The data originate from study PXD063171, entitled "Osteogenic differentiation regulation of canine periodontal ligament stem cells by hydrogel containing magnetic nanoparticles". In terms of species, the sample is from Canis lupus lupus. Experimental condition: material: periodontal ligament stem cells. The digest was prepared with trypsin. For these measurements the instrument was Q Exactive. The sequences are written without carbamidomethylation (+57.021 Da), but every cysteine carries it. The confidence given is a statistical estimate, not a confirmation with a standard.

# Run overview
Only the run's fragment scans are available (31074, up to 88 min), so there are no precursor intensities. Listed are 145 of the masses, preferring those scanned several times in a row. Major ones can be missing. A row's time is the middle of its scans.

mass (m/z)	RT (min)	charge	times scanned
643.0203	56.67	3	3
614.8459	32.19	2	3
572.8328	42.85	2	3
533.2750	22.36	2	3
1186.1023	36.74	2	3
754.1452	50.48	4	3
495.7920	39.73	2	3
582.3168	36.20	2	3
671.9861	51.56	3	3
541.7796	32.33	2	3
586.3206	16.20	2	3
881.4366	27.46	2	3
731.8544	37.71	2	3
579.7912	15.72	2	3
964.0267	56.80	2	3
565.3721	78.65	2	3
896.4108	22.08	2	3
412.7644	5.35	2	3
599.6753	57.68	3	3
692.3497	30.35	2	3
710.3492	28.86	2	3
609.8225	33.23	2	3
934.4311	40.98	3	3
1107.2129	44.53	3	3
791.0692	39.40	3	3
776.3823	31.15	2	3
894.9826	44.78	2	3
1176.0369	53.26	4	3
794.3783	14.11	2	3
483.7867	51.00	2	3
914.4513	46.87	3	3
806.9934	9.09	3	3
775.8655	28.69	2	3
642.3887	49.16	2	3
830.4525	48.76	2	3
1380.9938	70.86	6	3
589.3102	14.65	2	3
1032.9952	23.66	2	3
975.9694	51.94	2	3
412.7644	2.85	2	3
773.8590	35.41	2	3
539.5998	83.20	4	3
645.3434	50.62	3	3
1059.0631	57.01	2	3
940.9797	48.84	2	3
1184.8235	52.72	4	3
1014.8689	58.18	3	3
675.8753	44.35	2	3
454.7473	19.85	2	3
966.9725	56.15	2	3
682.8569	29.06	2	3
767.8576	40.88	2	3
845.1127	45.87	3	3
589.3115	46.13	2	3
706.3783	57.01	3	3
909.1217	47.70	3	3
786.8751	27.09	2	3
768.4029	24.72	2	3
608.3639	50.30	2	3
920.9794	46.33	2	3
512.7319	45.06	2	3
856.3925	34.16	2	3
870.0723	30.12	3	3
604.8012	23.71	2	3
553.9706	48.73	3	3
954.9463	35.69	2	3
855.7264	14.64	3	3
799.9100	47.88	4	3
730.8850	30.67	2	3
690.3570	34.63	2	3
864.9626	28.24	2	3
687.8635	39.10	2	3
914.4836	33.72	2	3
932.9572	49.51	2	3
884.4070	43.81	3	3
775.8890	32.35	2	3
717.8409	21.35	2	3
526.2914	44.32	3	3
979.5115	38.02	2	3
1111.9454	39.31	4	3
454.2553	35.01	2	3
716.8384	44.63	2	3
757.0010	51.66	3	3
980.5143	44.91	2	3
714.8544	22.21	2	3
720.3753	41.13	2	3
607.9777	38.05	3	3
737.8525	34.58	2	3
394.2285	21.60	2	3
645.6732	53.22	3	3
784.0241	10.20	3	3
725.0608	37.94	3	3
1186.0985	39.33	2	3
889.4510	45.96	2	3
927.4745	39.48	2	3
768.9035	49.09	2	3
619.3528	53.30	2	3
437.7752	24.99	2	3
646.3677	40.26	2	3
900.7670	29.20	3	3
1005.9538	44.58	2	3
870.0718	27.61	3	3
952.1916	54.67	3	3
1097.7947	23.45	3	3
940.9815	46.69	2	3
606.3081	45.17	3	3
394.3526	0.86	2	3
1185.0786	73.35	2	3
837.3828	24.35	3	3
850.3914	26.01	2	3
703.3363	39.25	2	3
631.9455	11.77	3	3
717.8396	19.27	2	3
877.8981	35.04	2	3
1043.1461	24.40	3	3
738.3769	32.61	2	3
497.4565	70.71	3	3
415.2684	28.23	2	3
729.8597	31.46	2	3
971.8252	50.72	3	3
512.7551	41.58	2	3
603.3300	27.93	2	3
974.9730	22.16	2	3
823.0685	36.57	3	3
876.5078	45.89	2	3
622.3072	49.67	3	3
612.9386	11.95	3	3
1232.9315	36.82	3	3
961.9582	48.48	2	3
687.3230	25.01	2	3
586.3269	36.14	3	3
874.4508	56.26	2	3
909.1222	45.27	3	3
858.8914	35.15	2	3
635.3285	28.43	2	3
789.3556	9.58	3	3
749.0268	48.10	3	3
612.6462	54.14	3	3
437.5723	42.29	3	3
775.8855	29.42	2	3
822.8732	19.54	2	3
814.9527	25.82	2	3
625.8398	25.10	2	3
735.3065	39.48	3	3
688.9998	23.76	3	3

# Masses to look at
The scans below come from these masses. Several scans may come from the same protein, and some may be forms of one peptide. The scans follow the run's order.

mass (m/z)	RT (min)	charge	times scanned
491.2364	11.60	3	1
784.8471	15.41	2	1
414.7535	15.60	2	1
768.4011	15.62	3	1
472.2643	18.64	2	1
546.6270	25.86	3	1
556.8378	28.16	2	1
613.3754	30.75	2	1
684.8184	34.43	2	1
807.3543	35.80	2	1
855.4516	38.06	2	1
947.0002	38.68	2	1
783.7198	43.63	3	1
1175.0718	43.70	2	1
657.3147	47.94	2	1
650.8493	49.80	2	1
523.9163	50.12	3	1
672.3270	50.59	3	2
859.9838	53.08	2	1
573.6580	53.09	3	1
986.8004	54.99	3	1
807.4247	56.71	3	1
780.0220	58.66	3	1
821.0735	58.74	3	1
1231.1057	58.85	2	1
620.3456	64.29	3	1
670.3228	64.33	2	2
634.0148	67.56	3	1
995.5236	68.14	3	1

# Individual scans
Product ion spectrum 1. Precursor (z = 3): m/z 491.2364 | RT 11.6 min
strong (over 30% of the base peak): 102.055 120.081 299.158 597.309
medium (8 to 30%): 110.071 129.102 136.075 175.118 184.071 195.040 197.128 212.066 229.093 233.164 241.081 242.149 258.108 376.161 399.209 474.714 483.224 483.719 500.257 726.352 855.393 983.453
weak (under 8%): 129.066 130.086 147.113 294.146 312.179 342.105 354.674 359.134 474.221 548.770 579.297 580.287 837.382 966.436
Fragment assignments: 175.118: y1 +R, 312.179: y2 +H, 399.209: y3 +S, 500.257: y4 +T, 597.309: y5 +P, 299.158: y5++, 726.352: y6 +E, 855.393: y7 +E, 983.453: y8 +Q, 548.770: y9++ +L, 229.093: b2 +NN, 376.161: b3 +F, 579.297: y5-H2O, 580.287: y5-NH3, 354.674: y6-H2O++, 837.382: y7-H2O, 483.719: y8-NH3++, 212.066: b2-NH3, 359.134: b3-NH3, 242.149: internal-LQ, 258.108: internal-QE, 102.055: imm E, 110.071: imm H, 120.081: imm F
Putative peptide: NNFLQEEPTSHR
Estimated confidence: 0.99
Other contenders: n/a
Protein: Leucine-rich PPR motif-containing protein, mitochondrial (LRPPRC, A0A8C0QFD8)

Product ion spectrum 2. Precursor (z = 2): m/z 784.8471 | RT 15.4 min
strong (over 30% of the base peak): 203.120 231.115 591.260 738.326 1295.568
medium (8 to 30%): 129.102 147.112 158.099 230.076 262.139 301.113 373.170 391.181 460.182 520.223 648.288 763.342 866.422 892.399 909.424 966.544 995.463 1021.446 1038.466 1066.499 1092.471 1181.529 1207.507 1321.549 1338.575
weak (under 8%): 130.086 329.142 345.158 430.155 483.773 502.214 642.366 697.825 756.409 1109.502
Fragment assignments: 147.112: y1 +K, 262.139: y2 +D, 391.181: y3 +E, 520.223: y4 +E, 591.260: y5 +A, 738.326: y6 +F, 909.424: y7 +K[Carbamyl], 1038.466: y8 +E, 1109.502: y9 +A, 1338.575: y11 +ND, 231.115: b2 +MV, 345.158: b3 +N, 460.182: b4 +D, 129.102: y1-H2O, 130.086: y1-NH3, 373.170: y3-H2O, 502.214: y4-H2O, 892.399: y7-NH3, 1021.446: y8-NH3, 1092.471: y9-NH3, 1207.507: y10-NH3, 1321.549: y11-NH3, 203.120: a2, 230.076: internal-ND, 301.113: internal-NDA, 329.142: internal-VND, 430.155: internal-NDAE
Putative peptide: MVNDAEK[Carbamyl]FAEEDK
Estimated confidence: 0.90
Other contenders: n/a
Protein: Endoplasmic reticulum chaperone BIP (HSPA5, A0A8C0MIT4)

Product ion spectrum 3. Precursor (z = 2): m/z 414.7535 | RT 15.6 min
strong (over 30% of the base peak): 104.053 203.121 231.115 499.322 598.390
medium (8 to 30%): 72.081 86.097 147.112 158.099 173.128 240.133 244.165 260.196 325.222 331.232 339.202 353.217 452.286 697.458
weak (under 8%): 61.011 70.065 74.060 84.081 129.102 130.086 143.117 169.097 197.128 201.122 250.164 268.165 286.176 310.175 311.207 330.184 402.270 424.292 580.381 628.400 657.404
Fragment assignments: 147.112: y1 +K, 260.196: y2 +L, 331.232: y3 +A, 402.270: y4 +A, 499.322: y5 +P, 250.164: y5++, 598.390: y6 +V, 697.458: y7 +V, 231.115: b2 +MV, 330.184: b3 +V, 129.102: y1-H2O, 130.086: y1-NH3, 203.121: a2, 169.097: internal-PA, 197.128: internal-VP, 240.133: internal-PAA, 268.165: internal-VPA, 339.202: internal-VPAA, 353.217: internal-PAAL, 70.065: imm P, 72.081: imm V, 84.081: imm K-NH3, 86.097: imm L/I, 104.053: imm M
Putative peptide: MVVPAALK
Estimated confidence: 0.99
Other contenders: n/a
Protein: Large ribosomal subunit protein uL13 (RPL13A, Q9XSU0)

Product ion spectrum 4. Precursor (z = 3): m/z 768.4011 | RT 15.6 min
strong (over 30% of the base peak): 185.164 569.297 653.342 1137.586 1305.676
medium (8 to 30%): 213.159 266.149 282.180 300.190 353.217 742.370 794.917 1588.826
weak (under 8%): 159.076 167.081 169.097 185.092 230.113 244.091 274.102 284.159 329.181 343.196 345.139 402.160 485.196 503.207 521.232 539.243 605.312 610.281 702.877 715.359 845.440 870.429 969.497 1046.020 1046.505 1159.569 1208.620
Fragment assignments: 605.312: y5, 742.370: y6 +H, 870.429: y7 +Q, 969.497: y8 +V, 1137.586: y10 +PA, 569.297: y10++, 1208.620: y11 +A, 1305.676: y12 +P, 653.342: y12++, 702.877: y13++ +V, 1588.826: y15 +PS, 794.917: y15++, 845.440: y16++ +T, 1046.020: y21++, 213.159: b2 +VI, 300.190: b3 +S, 715.359: b8, 282.180: b3-H2O, 353.217: b4-H2O, 185.164: a2, 159.076: internal-SA, 167.081: internal-PS-H2O, 169.097: internal-PA, 185.092: internal-PS, 230.113: internal-SAA, 244.091: internal-AGD, 266.149: internal-PAP, 274.102: internal-GDT, 284.159: internal-PSV, 343.196: internal-ISAA, 345.139: internal-AGDT
Putative peptide: VISAAGDTPSVPAPAVQHEESIK
Estimated confidence: 0.99
Other contenders: n/a
Protein: MICOS complex subunit MIC60 (IMMT, A0A8C0ML82)

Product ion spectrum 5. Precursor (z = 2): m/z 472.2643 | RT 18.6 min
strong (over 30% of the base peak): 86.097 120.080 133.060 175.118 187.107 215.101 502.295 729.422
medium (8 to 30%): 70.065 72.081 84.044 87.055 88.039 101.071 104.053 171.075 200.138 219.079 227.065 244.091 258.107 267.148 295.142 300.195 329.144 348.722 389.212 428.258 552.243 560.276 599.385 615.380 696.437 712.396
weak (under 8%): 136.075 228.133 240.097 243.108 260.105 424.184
Fragment assignments: 175.118: y1 +R, 389.212: y3 +VD, 502.295: y4 +L, 615.380: y5 +I, 729.422: y6 +N, 215.101: b2 +DV, 329.144: b3 +N, 712.396: y6-NH3, 88.039: a1, 187.107: a2, 200.138: internal-NI-CO, 228.133: internal-NI, 72.081: imm V, 86.097: imm L/I, 87.055: imm N
Putative peptide: DVNILVDR
Estimated confidence: 0.99
Other contenders: n/a
Protein: Leucine-rich PPR motif-containing protein, mitochondrial (LRPPRC, A0A8C0QFD8)

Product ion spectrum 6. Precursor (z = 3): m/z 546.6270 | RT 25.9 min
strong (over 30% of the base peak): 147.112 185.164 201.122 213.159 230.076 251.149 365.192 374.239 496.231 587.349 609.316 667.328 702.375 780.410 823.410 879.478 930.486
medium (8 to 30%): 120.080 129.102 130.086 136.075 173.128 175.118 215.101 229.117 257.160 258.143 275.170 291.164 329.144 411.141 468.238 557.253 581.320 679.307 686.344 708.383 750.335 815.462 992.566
Fragment assignments: 147.112: y1 +K, 275.170: y2 +Q, 374.239: y3 +V, 587.349: y5 +NV, 702.375: y6 +D, 815.462: y7 +L, 930.486: y8 +D, 251.149: b2 +LH, 365.192: b3 +N, 496.231: b4 +M, 609.316: b5 +I, 708.383: b6 +V, 823.410: b7 +D, 129.102: y1-H2O, 130.086: y1-NH3, 257.160: y2-H2O, 258.143: y2-NH3, 468.238: a4, 581.320: a5, 185.164: internal-IV-CO, 201.122: internal-DL-CO, 213.159: internal-IV, 215.101: internal-VD, 229.117: internal-DL, 230.076: internal-DN, 329.144: internal-DNV
Putative peptide: LHNMIVDLDNVVQK
Estimated confidence: 0.99
Other contenders: n/a
Protein: MICOS complex subunit MIC60 (IMMT, A0A8C0ML82)

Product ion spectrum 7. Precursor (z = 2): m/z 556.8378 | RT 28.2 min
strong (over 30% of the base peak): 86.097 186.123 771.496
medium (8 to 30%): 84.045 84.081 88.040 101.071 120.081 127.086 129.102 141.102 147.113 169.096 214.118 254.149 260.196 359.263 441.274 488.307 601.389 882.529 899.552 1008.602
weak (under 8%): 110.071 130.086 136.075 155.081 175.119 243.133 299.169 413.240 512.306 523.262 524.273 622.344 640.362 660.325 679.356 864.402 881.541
Fragment assignments: 147.113: y1 +K, 260.196: y2 +L, 359.263: y3 +V, 488.307: y4 +E, 601.389: y5 +I, 771.496: y7 +GI, 899.552: y8 +Q, 214.118: b2 +NV, 129.102: y1-H2O, 130.086: y1-NH3, 881.541: y8-H2O, 882.529: y8-NH3, 441.274: y8-H2O++, 186.123: a2, 243.133: internal-IE, 299.169: internal-QGI, 413.240: internal-GIIE, 84.045: imm E-H2O, 84.081: imm K-NH3, 86.097: imm L/I, 101.071: imm Q
Putative peptide: NVQGIIEVLK
Estimated confidence: 0.99
Other contenders: n/a
Protein: Leucine-rich PPR motif-containing protein, mitochondrial (LRPPRC, A0A8C0QFD8)

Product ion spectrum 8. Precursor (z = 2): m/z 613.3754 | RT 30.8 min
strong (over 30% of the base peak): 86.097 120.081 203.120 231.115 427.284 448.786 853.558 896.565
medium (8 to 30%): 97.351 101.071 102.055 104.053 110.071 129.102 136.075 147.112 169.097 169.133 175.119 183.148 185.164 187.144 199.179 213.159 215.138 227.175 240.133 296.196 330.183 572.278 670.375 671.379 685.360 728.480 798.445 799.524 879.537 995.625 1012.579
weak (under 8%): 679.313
Compared with scan 3, the neutral mass is about 397.24 Da heavier. The peaks in common include scan 3's b2 and b3. Moved by the same mass, divided by the ion's charge: scan 3's y3 to 728.480 (y6 here), y5 to 896.565 (y8 here), y5++ to 448.786 (y8++ here), y6 to 995.625 (y9 here).
Fragment assignments: 175.119: y1 +R, 728.480: y6, 896.565: y8 +PA, 448.786: y8++, 995.625: y9 +V, 231.115: b2 +MV, 330.183: b3 +V, 879.537: y8-NH3, 203.120: a2, 169.097: internal-PA, 240.133: internal-PAA, 296.196: internal-VVP, 86.097: imm L/I, 104.053: imm M
Putative peptide: MVVPAALK[Carbamyl]VVR
Estimated confidence: 0.80
Other contenders: another sequence or form 0.20
Protein: Large ribosomal subunit protein uL13 (RPL13A, Q9XSU0), if the peptide is right

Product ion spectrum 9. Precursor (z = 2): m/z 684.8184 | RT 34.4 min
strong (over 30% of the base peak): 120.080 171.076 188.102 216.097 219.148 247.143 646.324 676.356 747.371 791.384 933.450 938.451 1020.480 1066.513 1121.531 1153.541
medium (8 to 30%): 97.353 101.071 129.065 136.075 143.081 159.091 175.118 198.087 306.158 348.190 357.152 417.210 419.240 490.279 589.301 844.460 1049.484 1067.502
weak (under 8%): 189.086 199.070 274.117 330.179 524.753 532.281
Fragment assignments: 175.118: y1 +R, 306.158: y2 +M, 419.240: y3 +L, 490.279: y4 +A, 676.356: y5 +W, 791.384: y6 +D, 938.451: y7 +F, 1066.513: y8 +Q, 1153.541: y9 +S, 216.097: b2 +NT, 1049.484: y8-NH3, 524.753: y8-H2O++, 198.087: b2-H2O, 199.070: b2-NH3, 188.102: a2, 171.076: internal-TS-H2O, 189.086: internal-TS, 101.071: imm Q, 120.080: imm F, 159.091: imm W
Putative peptide: NTSQFDWALMR
Estimated confidence: 0.90
Other contenders: n/a
Protein: Leucine-rich PPR motif-containing protein, mitochondrial (LRPPRC, A0A8C0QFD8)
Probable co-eluting peptide: VFTSWTGGGAAASR, charge 2, m/z 684.34; its peaks: 247.143: b2, 348.190: b3, 532.281: y6, 589.301: y7, 646.324: y8, 747.371: y9, 933.450: y10, 1020.480: y11, 1121.531: y12

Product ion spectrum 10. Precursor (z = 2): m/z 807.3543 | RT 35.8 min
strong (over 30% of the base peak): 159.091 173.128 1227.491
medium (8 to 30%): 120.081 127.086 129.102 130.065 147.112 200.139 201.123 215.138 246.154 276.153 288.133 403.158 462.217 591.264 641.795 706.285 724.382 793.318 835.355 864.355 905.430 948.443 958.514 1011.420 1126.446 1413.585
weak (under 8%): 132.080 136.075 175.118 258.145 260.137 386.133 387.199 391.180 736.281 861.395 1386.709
Fragment assignments: 147.112: y1 +K, 276.153: y2 +E, 391.180: y3 +D, 462.217: y4 +A, 591.264: y5 +E, 706.285: y6 +D, 793.318: y7 +S, 864.355: y8 +A, 1011.420: y9 +F, 1126.446: y10 +D, 1227.491: y11 +T, 1413.585: y12 +W, 201.123: b2 +SI, 387.199: b3 +W, 129.102: y1-H2O, 258.145: y2-H2O, 173.128: a2, 260.137: internal-WT-CO, 288.133: internal-WT, 403.158: internal-WTD, 120.081: imm F, 159.091: imm W
Putative peptide: SIWTDFASDEADEK
Estimated confidence: 0.99
Other contenders: n/a
Protein: Claudin domain-containing protein 1 (CLDND1, A0A8I3S203)

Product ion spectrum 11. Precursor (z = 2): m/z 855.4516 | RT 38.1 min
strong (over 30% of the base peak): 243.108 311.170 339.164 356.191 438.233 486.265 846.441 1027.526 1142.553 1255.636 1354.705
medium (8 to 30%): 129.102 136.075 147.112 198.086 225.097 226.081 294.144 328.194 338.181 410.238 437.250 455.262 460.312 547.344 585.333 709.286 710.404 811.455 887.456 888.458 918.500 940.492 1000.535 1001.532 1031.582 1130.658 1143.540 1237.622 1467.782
Fragment assignments: 147.112: y1 +K, 460.312: y4 +SLI, 547.344: y5 +S, 710.404: y6 +Y, 811.455: y7 +T, 940.492: y8 +E, 1027.526: y9 +S, 1142.553: y10 +D, 1255.636: y11 +L, 1354.705: y12 +V, 1467.782: y13 +I, 243.108: b2 +QN, 356.191: b3 +I, 455.262: b4 +V, 129.102: y1-H2O, 1237.622: y11-H2O, 225.097: b2-H2O, 226.081: b2-NH3, 338.181: b3-H2O, 339.164: b3-NH3, 437.250: b4-H2O, 438.233: b4-NH3, 328.194: a3, 846.441: precursor-H2O++, 136.075: imm Y
Putative peptide: QNIVLDSETYSSLIK
Estimated confidence: 0.99
Other contenders: n/a
Protein: Leucine-rich PPR motif-containing protein, mitochondrial (LRPPRC, A0A8C0QFD8)

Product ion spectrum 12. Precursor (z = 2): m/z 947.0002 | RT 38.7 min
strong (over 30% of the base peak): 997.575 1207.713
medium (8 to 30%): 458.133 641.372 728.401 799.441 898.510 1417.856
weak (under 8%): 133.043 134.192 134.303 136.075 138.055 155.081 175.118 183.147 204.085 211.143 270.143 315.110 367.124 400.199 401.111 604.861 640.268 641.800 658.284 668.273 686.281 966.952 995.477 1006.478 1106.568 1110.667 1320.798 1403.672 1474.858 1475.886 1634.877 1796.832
Fragment assignments: 175.118: y1 +R, 641.372: y6, 728.401: y7 +S, 799.441: y8 +A, 898.510: y9 +V, 997.575: y10 +V, 1110.667: y11 +I, 1207.713: y12 +P, 1320.798: y13 +L, 1417.856: y14 +P, 1474.858: y15 +G, 1634.877: y16 +C, 686.281: b6, 995.477: b9 +PIV, 401.111: b3-H2O, 458.133: b4-H2O, 668.273: b6-H2O, 658.284: a6, 155.081: internal-GP, 183.147: internal-PL-CO, 211.143: internal-PL, 315.110: internal-CGP, 133.043: imm C(cam)
Putative peptide: EECGPLPIVVASPQGALR
Estimated confidence: 0.99
Other contenders: n/a
Protein: Small ribosomal subunit protein uS5m (MRPS5, A0A8C0QJD2)

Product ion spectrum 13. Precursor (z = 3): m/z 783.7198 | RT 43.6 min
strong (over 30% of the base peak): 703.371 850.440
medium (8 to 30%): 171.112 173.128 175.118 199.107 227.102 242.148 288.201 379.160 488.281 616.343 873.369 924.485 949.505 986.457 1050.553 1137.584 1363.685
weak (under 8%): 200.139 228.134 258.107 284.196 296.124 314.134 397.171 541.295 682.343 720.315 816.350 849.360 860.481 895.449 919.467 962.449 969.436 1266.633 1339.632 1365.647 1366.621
Fragment assignments: 175.118: y1 +R, 288.201: y2 +L, 488.281: y4 +AE, 616.343: y5 +Q, 703.371: y6 +S, 850.440: y7 +F, 949.505: y8 +V, 1050.553: y9 +T, 1137.584: y10 +S, 1266.633: y11 +E, 1363.685: y12 +P, 682.343: y12++, 969.436: y17++, 171.112: b2 +AV, 284.196: b3 +L, 541.295: b5 +QE, 873.369: b8 +N[Deamidated]GC, 986.457: b9 +L, 199.107: internal-PE-CO, 227.102: internal-PE, 242.148: internal-LQ, 258.107: internal-QE, 296.124: internal-PES-H2O, 314.134: internal-PES
Putative peptide: AVLQEN[Deamidated]GCLPESTVFSQAELR
Estimated confidence: 0.95
Other contenders: n/a
Protein: Leucine-rich PPR motif-containing protein, mitochondrial (LRPPRC, A0A8C0QFD8)

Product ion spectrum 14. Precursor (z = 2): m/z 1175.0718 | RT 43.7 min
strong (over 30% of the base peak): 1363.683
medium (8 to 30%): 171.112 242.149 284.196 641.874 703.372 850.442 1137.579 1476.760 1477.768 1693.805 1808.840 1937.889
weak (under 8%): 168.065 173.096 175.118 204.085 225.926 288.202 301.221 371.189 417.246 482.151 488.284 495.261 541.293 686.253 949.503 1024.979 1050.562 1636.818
The same neutral mass as scan 13, at another charge and at about the same time. Recurring here: scan 13's y2, y4, y6, y7, y8, y9, y10 and y12.
Fragment assignments: 175.118: y1 +R, 288.202: y2 +L, 417.246: y3 +E, 488.284: y4 +A, 703.372: y6 +SQ, 850.442: y7 +F, 949.503: y8 +V, 1050.562: y9 +T, 1137.579: y10 +S, 1363.683: y12 +PE, 1476.760: y13 +L, 1636.818: y14 +C, 1693.805: y15 +G, 1808.840: y16 +N[Deamidated], 1937.889: y17 +E, 171.112: b2 +AV, 284.196: b3 +L, 541.293: b5 +QE, 1024.979: y18-NH3++, 242.149: internal-LQ, 371.189: internal-LQE, 1477.768: y13 isotope
Putative peptide: AVLQEN[Deamidated]GCLPESTVFSQAELR
Estimated confidence: 0.90
Other contenders: n/a
Protein: Leucine-rich PPR motif-containing protein, mitochondrial (LRPPRC, A0A8C0QFD8)

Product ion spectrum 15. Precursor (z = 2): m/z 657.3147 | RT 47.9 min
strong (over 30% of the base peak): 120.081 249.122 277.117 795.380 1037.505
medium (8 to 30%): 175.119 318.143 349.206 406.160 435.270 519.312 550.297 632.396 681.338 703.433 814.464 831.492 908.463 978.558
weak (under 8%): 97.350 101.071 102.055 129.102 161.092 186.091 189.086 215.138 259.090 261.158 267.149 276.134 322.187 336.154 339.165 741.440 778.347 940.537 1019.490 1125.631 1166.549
Fragment assignments: 175.119: y1 +R, 322.187: y2 +F, 435.270: y3 +L, 550.297: y4 +D, 681.338: y5 +M, 795.380: y6 +N, 908.463: y7 +L, 1037.505: y8 +E, 1166.549: y9 +E, 277.117: b2 +FE, 406.160: b3 +E, 778.347: y6-NH3, 1019.490: y8-H2O, 249.122: a2, 259.090: internal-EE, 261.158: internal-LF, 102.055: imm E, 120.081: imm F
Putative peptide: FEELNMDLFR
Estimated confidence: 0.99
Other contenders: n/a
Protein: Endoplasmic reticulum chaperone BIP (HSPA5, A0A8C0MIT4)

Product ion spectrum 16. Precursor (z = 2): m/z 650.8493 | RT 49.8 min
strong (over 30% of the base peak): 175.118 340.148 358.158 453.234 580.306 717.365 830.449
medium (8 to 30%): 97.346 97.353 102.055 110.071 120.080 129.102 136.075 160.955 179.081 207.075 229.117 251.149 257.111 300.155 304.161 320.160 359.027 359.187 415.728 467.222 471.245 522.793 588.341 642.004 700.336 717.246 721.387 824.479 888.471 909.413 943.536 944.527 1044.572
Fragment assignments: 175.118: y1 +R, 304.161: y2 +E, 580.306: y4 +YI, 717.365: y5 +H, 359.187: y5++, 830.449: y6 +L, 415.728: y6++, 700.336: y5-NH3, 251.149: internal-LH, 102.055: imm E, 110.071: imm H, 136.075: imm Y
Putative peptide: AVHYLHYIER
Estimated confidence: 0.90
Other contenders: n/a
Protein: Small ribosomal subunit protein uS5m (MRPS5, A0A8C0QJD2)

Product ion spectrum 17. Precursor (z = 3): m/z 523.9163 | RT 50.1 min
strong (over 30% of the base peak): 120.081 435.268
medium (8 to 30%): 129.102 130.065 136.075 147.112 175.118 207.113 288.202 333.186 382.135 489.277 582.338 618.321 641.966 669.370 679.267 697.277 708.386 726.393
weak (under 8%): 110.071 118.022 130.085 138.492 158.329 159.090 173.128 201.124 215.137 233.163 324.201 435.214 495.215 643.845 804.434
Fragment assignments: 175.118: y1 +R, 288.202: y2 +L, 435.268: y3 +F, 582.338: y4 +F, 669.370: y5 +S, 726.393: y6 +G, 382.135: b3 +EDH, 495.215: b4 +L, 697.277: b6 +SD, 708.386: y6-H2O, 679.267: b6-H2O, 173.128: internal-LS-CO, 201.124: internal-LS, 110.071: imm H, 120.081: imm F
Putative peptide: EDHLSDFGSFFLR
Estimated confidence: 0.99
Other contenders: n/a
Protein: Leucine-rich PPR motif-containing protein, mitochondrial (LRPPRC, A0A8C0QFD8)

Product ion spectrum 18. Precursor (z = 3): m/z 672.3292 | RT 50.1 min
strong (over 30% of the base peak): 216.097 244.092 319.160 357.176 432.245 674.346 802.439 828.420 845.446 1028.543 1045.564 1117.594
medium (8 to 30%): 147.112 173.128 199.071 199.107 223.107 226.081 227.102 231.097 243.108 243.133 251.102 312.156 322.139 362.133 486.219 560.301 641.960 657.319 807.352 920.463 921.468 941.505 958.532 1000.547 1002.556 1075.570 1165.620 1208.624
Fragment assignments: 147.112: y1 +K, 319.160: y3 +GD, 432.245: y4 +I, 560.301: y5 +Q, 674.346: y6 +N, 845.446: y7 +K[Carbamyl], 958.532: y8 +L, 1045.564: y9 +S, 1208.624: y10 +Y, 244.092: b2 +NE, 357.176: b3 +L, 486.219: b4 +E, 807.352: b7 +SYA, 657.319: y6-NH3, 828.420: y7-NH3, 941.505: y8-NH3, 1028.543: y9-NH3, 226.081: b2-H2O, 216.097: a2, 223.107: internal-SY-CO, 243.108: internal-NQ, 243.133: internal-EL, 251.102: internal-SY, 322.139: internal-SYA
Putative peptide: NELESYAYSLK[Carbamyl]NQIGDK
Estimated confidence: 0.90
Other contenders: n/a
Protein: Endoplasmic reticulum chaperone BIP (HSPA5, A0A8C0MIT4)

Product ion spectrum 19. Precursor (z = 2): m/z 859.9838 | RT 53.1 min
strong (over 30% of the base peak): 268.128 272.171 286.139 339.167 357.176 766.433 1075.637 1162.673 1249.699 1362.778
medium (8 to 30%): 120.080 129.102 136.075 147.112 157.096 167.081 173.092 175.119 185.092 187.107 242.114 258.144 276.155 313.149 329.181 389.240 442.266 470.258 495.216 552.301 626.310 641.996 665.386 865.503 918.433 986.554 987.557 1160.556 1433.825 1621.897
Fragment assignments: 147.112: y1 +K, 276.155: y2 +E, 389.240: y3 +L, 552.301: y4 +Y, 665.386: y5 +L, 766.433: y6 +T, 865.503: y7 +V, 1075.637: y9 +PL, 1162.673: y10 +S, 1249.699: y11 +S, 1362.778: y12 +L, 1433.825: y13 +A, 1621.897: y15 +ST, 185.092: b2 +PS, 286.139: b3 +T, 357.176: b4 +A, 470.258: b5 +L, 129.102: y1-H2O, 167.081: b2-H2O, 268.128: b3-H2O, 339.167: b4-H2O, 626.310: b7-H2O, 157.096: a2, 258.144: a3, 329.181: a4, 442.266: a5, 173.092: internal-TA, 136.075: imm Y
Putative peptide: PSTALSSPLVTLYLEK
Estimated confidence: 0.99
Other contenders: n/a
Protein: Leucine-rich PPR motif-containing protein, mitochondrial (LRPPRC, A0A8C0QFD8)

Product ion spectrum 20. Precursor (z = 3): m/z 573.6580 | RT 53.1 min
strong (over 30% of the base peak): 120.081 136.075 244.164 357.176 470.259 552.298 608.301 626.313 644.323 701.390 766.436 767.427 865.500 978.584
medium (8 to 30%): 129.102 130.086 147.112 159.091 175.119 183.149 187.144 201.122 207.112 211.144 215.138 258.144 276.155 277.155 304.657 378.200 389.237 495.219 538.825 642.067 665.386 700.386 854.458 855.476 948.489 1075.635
Same neutral mass as scan 19, in a different charge state and at about the same time. Recurring here: scan 19's y1, y2, y3, y4, y5, y6, y7 and y9.
Fragment assignments: 147.112: y1 +K, 276.155: y2 +E, 389.237: y3 +L, 552.298: y4 +Y, 665.386: y5 +L, 766.436: y6 +T, 865.500: y7 +V, 978.584: y8 +L, 1075.635: y9 +P, 357.176: b4, 470.259: b5 +L, 644.323: b7 +SS, 854.458: b9 +PL, 129.102: y1-H2O, 130.086: y1-NH3, 626.313: b7-H2O, 258.144: a3, 183.149: internal-PL-CO, 187.144: internal-TL-CO, 201.122: internal-LS, 211.144: internal-PL, 215.138: internal-TL, 277.155: internal-LY, 378.200: internal-TLY, 136.075: imm Y
Putative peptide: PSTALSSPLVTLYLEK
Estimated confidence: 0.99
Other contenders: n/a
Protein: Leucine-rich PPR motif-containing protein, mitochondrial (LRPPRC, A0A8C0QFD8)

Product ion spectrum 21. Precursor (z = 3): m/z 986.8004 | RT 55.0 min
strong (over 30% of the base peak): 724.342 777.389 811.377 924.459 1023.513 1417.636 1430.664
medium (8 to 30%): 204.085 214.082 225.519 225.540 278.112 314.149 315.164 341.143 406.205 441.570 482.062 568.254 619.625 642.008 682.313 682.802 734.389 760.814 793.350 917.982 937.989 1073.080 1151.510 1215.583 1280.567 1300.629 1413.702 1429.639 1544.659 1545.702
Fragment assignments: 777.389: y7, 924.459: y8 +F, 1023.513: y9 +V, 1300.629: y11 +NY, 1413.702: y12 +I, 568.254: b5, 724.342: b7 +GV, 811.377: b8 +S, 1151.510: b11 +PDQ, 1280.567: b12 +E, 1544.659: b14 +TY, 315.164: y3-NH3, 682.802: b13-NH3++, 278.112: internal-NY, 341.143: internal-PDQ
Putative peptide: AMHDIGVSPDQETYINYVFPSFNNAK isolated at M+1
Estimated confidence: 0.90
Other contenders: n/a
Protein: Leucine-rich PPR motif-containing protein, mitochondrial (LRPPRC, A0A8C0QFD8)

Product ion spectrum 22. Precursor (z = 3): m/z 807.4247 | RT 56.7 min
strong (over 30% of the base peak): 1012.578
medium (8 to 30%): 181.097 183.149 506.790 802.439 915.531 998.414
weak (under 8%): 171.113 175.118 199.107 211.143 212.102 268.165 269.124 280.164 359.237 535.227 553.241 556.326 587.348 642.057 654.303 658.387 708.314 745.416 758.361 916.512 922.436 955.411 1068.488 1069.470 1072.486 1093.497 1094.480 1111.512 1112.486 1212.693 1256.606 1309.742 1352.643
Fragment assignments: 175.118: y1 +R, 359.237: y3 +AI, 587.348: y5 +VE, 658.387: y6 +A, 745.416: y7 +S, 802.439: y8 +G, 915.531: y9 +L, 1012.578: y10 +P, 506.790: y10++, 556.326: y11++ +V, 1212.693: y12 +T, 1309.742: y13 +P, 553.241: b4, 998.414: b9, 1111.512: b10 +L, 535.227: b4-H2O, 1093.497: b10-H2O, 1094.480: b10-NH3, 171.113: internal-LG, 181.097: internal-PT-H2O, 183.149: internal-LP-CO, 199.107: internal-PT, 211.143: internal-LP, 268.165: internal-PLG
Putative peptide: YSMK[Carbamyl]TASADLPTVPLGSAVEAIR
Estimated confidence: 0.65
Other contenders: [Carbamyl]-YSMKTASADLPTVPLGSAVEAIR 0.20
Protein: MICOS complex subunit MIC60 (IMMT, A0A8C0ML82)

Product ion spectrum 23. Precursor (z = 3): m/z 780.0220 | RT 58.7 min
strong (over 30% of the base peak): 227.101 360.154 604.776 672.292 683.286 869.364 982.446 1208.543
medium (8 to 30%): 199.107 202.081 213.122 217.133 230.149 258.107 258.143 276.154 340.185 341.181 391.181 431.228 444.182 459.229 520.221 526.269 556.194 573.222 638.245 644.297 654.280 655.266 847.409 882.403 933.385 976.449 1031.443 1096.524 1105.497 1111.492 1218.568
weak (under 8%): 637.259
Fragment assignments: 276.154: y2 +EK, 391.181: y3 +D, 520.221: y4 +E, 683.286: y5 +Y, 869.364: y6 +W, 982.446: y7 +L, 1111.492: y8 +E, 1208.543: y9 +P, 604.776: y9++, 202.081: b2 +NS, 444.182: b4 +NQ, 573.222: b5 +E, 672.292: b6 +V, 1031.443: b9 +PFD, 258.143: y2-H2O, 556.194: b5-NH3, 654.280: b6-H2O, 655.266: b6-NH3, 644.297: a6, 199.107: internal-PE-CO, 227.101: internal-PE, 258.107: internal-QE, 340.185: internal-PEL, 360.154: internal-PFD
Putative peptide: NSNQEVPFDVPELWYEDEK
Estimated confidence: 0.99
Other contenders: n/a
Protein: Leucine-rich PPR motif-containing protein, mitochondrial (LRPPRC, A0A8C0QFD8)

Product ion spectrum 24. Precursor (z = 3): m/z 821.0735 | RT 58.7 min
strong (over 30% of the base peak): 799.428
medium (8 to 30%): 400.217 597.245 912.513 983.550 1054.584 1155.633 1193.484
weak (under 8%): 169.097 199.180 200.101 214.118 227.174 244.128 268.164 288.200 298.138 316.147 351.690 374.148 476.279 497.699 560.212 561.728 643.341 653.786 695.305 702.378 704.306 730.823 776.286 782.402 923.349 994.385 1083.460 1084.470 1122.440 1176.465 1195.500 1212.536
Fragment assignments: 476.279: y4, 702.378: y6 +PE, 351.690: y6++, 799.428: y7 +P, 400.217: y7++, 912.513: y8 +I, 983.550: y9 +A, 1054.584: y10 +A, 1155.633: y11 +T, 214.118: b2 +VN, 374.148: b3 +C, 560.212: b5 +AD, 776.286: b7 +SE, 923.349: b8 +F, 994.385: b9 +A, 1122.440: b10 +Q, 1193.484: b11 +A, 782.402: y7-NH3, 1176.465: b11-NH3, 200.101: internal-AQ, 244.128: internal-TAA
Putative peptide: VNCADSEFAQALTAAIPPESLTR
Estimated confidence: 0.99
Other contenders: n/a
Protein: MICOS complex subunit MIC60 (IMMT, A0A8C0ML82)

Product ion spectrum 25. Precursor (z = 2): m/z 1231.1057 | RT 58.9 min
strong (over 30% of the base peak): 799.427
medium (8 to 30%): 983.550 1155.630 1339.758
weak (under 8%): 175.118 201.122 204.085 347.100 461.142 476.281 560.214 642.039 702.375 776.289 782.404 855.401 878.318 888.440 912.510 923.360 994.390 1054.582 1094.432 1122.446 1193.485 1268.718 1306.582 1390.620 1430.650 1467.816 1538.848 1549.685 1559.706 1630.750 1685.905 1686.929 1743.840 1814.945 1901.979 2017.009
The same neutral mass as scan 24, at another charge and at about the same time. Shared peaks include scan 24's b11, y4, y6, y7, y8, y9, y10 and y11.
Fragment assignments: 175.118: y1 +R, 476.281: y4 +SLT, 702.375: y6 +PE, 799.427: y7 +P, 912.510: y8 +I, 983.550: y9 +A, 1054.582: y10 +A, 1155.630: y11 +T, 1268.718: y12 +L, 1339.758: y13 +A, 1467.816: y14 +Q, 1538.848: y15 +A, 1685.905: y16 +F, 1814.945: y17 +E, 1901.979: y18 +S, 2017.009: y19 +D, 560.214: b5, 776.289: b7 +SE, 923.360: b8 +F, 994.390: b9 +A, 1122.446: b10 +Q, 1193.485: b11 +A, 1306.582: b12 +L, 1549.685: b15 +TAA, 782.404: y7-NH3, 201.122: internal-SL, 347.100: internal-CAD, 461.142: internal-NCAD
Putative peptide: VNCADSEFAQALTAAIPPESLTR
Estimated confidence: 0.99
Other contenders: n/a
Protein: MICOS complex subunit MIC60 (IMMT, A0A8C0ML82)

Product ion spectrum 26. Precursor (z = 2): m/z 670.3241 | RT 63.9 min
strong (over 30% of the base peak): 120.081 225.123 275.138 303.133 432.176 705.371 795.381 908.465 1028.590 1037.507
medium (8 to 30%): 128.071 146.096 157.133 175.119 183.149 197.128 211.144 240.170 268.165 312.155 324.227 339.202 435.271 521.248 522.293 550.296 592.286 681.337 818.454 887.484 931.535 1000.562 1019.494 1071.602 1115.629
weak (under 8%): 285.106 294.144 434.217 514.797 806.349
Relative to scan 15, the neutral mass is about 26.02 Da heavier. The peaks in common include scan 15's y1, y3, y4, y5, y6, y7 and y8. Shifted by that mass: scan 15's b2 to 303.133, b3 to 432.176.
Fragment assignments: 175.119: y1 +R, 435.271: y3 +LF, 550.296: y4 +D, 681.337: y5 +M, 795.381: y6 +N, 908.465: y7 +L, 1037.507: y8 +E, 303.133: b2 +[Delta:H(2)C(2)]-FE, 432.176: b3 +E, 1019.494: y8-H2O, 146.096: a1, 275.138: a2, 120.081: imm F
Putative peptide: [Delta:H(2)C(2)]-FEELNMDLFR
Estimated confidence: 0.85
Other contenders: another sequence or form 0.15
Protein: Endoplasmic reticulum chaperone BIP (HSPA5, A0A8C0MIT4)

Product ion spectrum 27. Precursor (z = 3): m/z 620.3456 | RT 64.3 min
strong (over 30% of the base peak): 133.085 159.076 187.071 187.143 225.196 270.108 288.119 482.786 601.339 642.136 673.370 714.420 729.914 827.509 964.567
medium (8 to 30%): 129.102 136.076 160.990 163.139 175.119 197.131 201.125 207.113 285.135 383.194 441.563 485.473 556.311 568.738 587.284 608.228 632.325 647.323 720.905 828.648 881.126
Fragment assignments: 175.119: y1 +R, 601.339: y6, 714.420: y7 +L, 827.509: y8 +I, 964.567: y9 +H, 482.786: y9++, 673.370: y12++ +SFF, 729.914: y13++ +L, 187.071: b2 +DA, 288.119: b3 +T, 720.905: y13-H2O++, 270.108: b3-H2O, 383.194: b4-H2O, 159.076: a2, 201.125: internal-LS, 285.135: internal-FH
Putative peptide: DATLLSFFHILNGAALR
Estimated confidence: 0.99
Other contenders: n/a
Protein: Leucine-rich PPR motif-containing protein, mitochondrial (LRPPRC, A0A8C0QFD8)

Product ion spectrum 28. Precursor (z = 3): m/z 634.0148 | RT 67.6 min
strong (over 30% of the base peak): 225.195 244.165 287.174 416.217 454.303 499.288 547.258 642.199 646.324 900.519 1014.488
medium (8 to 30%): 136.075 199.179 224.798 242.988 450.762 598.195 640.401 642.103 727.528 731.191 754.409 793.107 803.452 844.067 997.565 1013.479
Fragment assignments: 244.165: y2 +PK, 454.303: y4 +PL, 640.401: y6 +SV, 900.519: y8 +PY, 450.762: y8++, 997.565: y9 +P, 499.288: y9++, 287.174: b2 +[Delta:H(2)C(2)]-LF, 416.217: b3 +E, 547.258: b4 +M, 646.324: b5 +V, 136.075: imm Y
Putative peptide: [Delta:H(2)C(2)]-LFEMVLGSPPYSVPLPK
Estimated confidence: 0.90
Other contenders: n/a
Protein: MICOS complex subunit MIC60 (IMMT, A0A8C0ML82)

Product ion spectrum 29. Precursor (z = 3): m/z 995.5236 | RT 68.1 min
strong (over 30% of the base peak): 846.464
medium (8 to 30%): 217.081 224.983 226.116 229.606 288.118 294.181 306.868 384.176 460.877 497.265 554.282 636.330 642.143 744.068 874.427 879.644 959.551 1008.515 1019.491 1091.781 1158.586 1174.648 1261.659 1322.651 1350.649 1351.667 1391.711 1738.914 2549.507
Fragment assignments: 636.330: y6, 846.464: y8 +PI, 959.551: y9 +L, 1174.648: y11 +NT, 1261.659: y12 +S, 217.081: b2 +SE, 288.118: b3 +A
Putative peptide: SEAVNGNLAYILSFLESNTLPISSSSLR isolated at M+2
Estimated confidence: 0.90
Other contenders: n/a
Protein: Leucine-rich PPR motif-containing protein, mitochondrial (LRPPRC, A0A8C0QFD8)

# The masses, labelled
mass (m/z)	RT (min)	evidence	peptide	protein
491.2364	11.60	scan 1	NNFLQEEPTSHR	LRPPRC
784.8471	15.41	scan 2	MVNDAEK[Carbamyl]FAEEDK	HSPA5
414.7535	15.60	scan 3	MVVPAALK	RPL13A
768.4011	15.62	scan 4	VISAAGDTPSVPAPAVQHEESIK	IMMT
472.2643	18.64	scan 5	DVNILVDR	LRPPRC
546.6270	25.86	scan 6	LHNMIVDLDNVVQK	IMMT
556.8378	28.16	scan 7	NVQGIIEVLK	LRPPRC
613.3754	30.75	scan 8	MVVPAALK[Carbamyl]VVR (uncertain)	RPL13A, if the peptide is right
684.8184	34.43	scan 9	NTSQFDWALMR	LRPPRC
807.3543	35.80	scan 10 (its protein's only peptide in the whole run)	SIWTDFASDEADEK	CLDND1 (rests on one peptide)
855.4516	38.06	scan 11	QNIVLDSETYSSLIK	LRPPRC
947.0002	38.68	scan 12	EECGPLPIVVASPQGALR	MRPS5
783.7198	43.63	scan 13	AVLQEN[Deamidated]GCLPESTVFSQAELR	LRPPRC
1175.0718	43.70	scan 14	AVLQEN[Deamidated]GCLPESTVFSQAELR	LRPPRC
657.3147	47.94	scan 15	FEELNMDLFR	HSPA5
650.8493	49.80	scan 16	AVHYLHYIER	MRPS5
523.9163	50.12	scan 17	EDHLSDFGSFFLR	LRPPRC
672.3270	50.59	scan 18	NELESYAYSLK[Carbamyl]NQIGDK	HSPA5
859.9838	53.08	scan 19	PSTALSSPLVTLYLEK	LRPPRC
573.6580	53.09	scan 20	PSTALSSPLVTLYLEK	LRPPRC
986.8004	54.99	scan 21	AMHDIGVSPDQETYINYVFPSFNNAK isolated at M+1	LRPPRC
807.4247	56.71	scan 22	YSMK[Carbamyl]TASADLPTVPLGSAVEAIR (site uncertain)	IMMT
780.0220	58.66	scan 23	NSNQEVPFDVPELWYEDEK	LRPPRC
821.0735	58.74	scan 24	VNCADSEFAQALTAAIPPESLTR	IMMT
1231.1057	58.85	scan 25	VNCADSEFAQALTAAIPPESLTR	IMMT
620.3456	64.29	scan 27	DATLLSFFHILNGAALR	LRPPRC
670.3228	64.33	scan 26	[Delta:H(2)C(2)]-FEELNMDLFR	HSPA5
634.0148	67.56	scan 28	[Delta:H(2)C(2)]-LFEMVLGSPPYSVPLPK	IMMT
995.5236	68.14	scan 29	SEAVNGNLAYILSFLESNTLPISSSSLR isolated at M+2	LRPPRC

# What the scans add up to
- Scans 1, 5, 7, 9, 11, 13, 14, 17, 19, 20, 21, 23, 27 and 29: 12 peptides of Leucine-rich PPR motif-containing protein, mitochondrial (LRPPRC, A0A8C0QFD8). These scans cover residues 66-77, 79-89, 366-378, 454-489, 493-541, 641-648, 783-799, 820-835, 1002-1020 and 1060-1074 of its 1393 residues.
- Scans 2, 15, 18 and 26: 3 peptides of Endoplasmic reticulum chaperone BIP (HSPA5, A0A8C0MIT4). These scans cover residues 327-336, 541-553 and 563-579 of its 654 residues.
- Scans 4, 6, 22, 24, 25 and 28: 5 peptides of MICOS complex subunit MIC60 (IMMT, A0A8C0ML82). These scans cover residues 85-101, 149-171, 332-345 and 579-624 of its 788 residues.
- Scans 12 and 16: 2 peptides of Small ribosomal subunit protein uS5m (MRPS5, A0A8C0QJD2). These scans cover residues 275-284 and 375-392 of its 430 residues.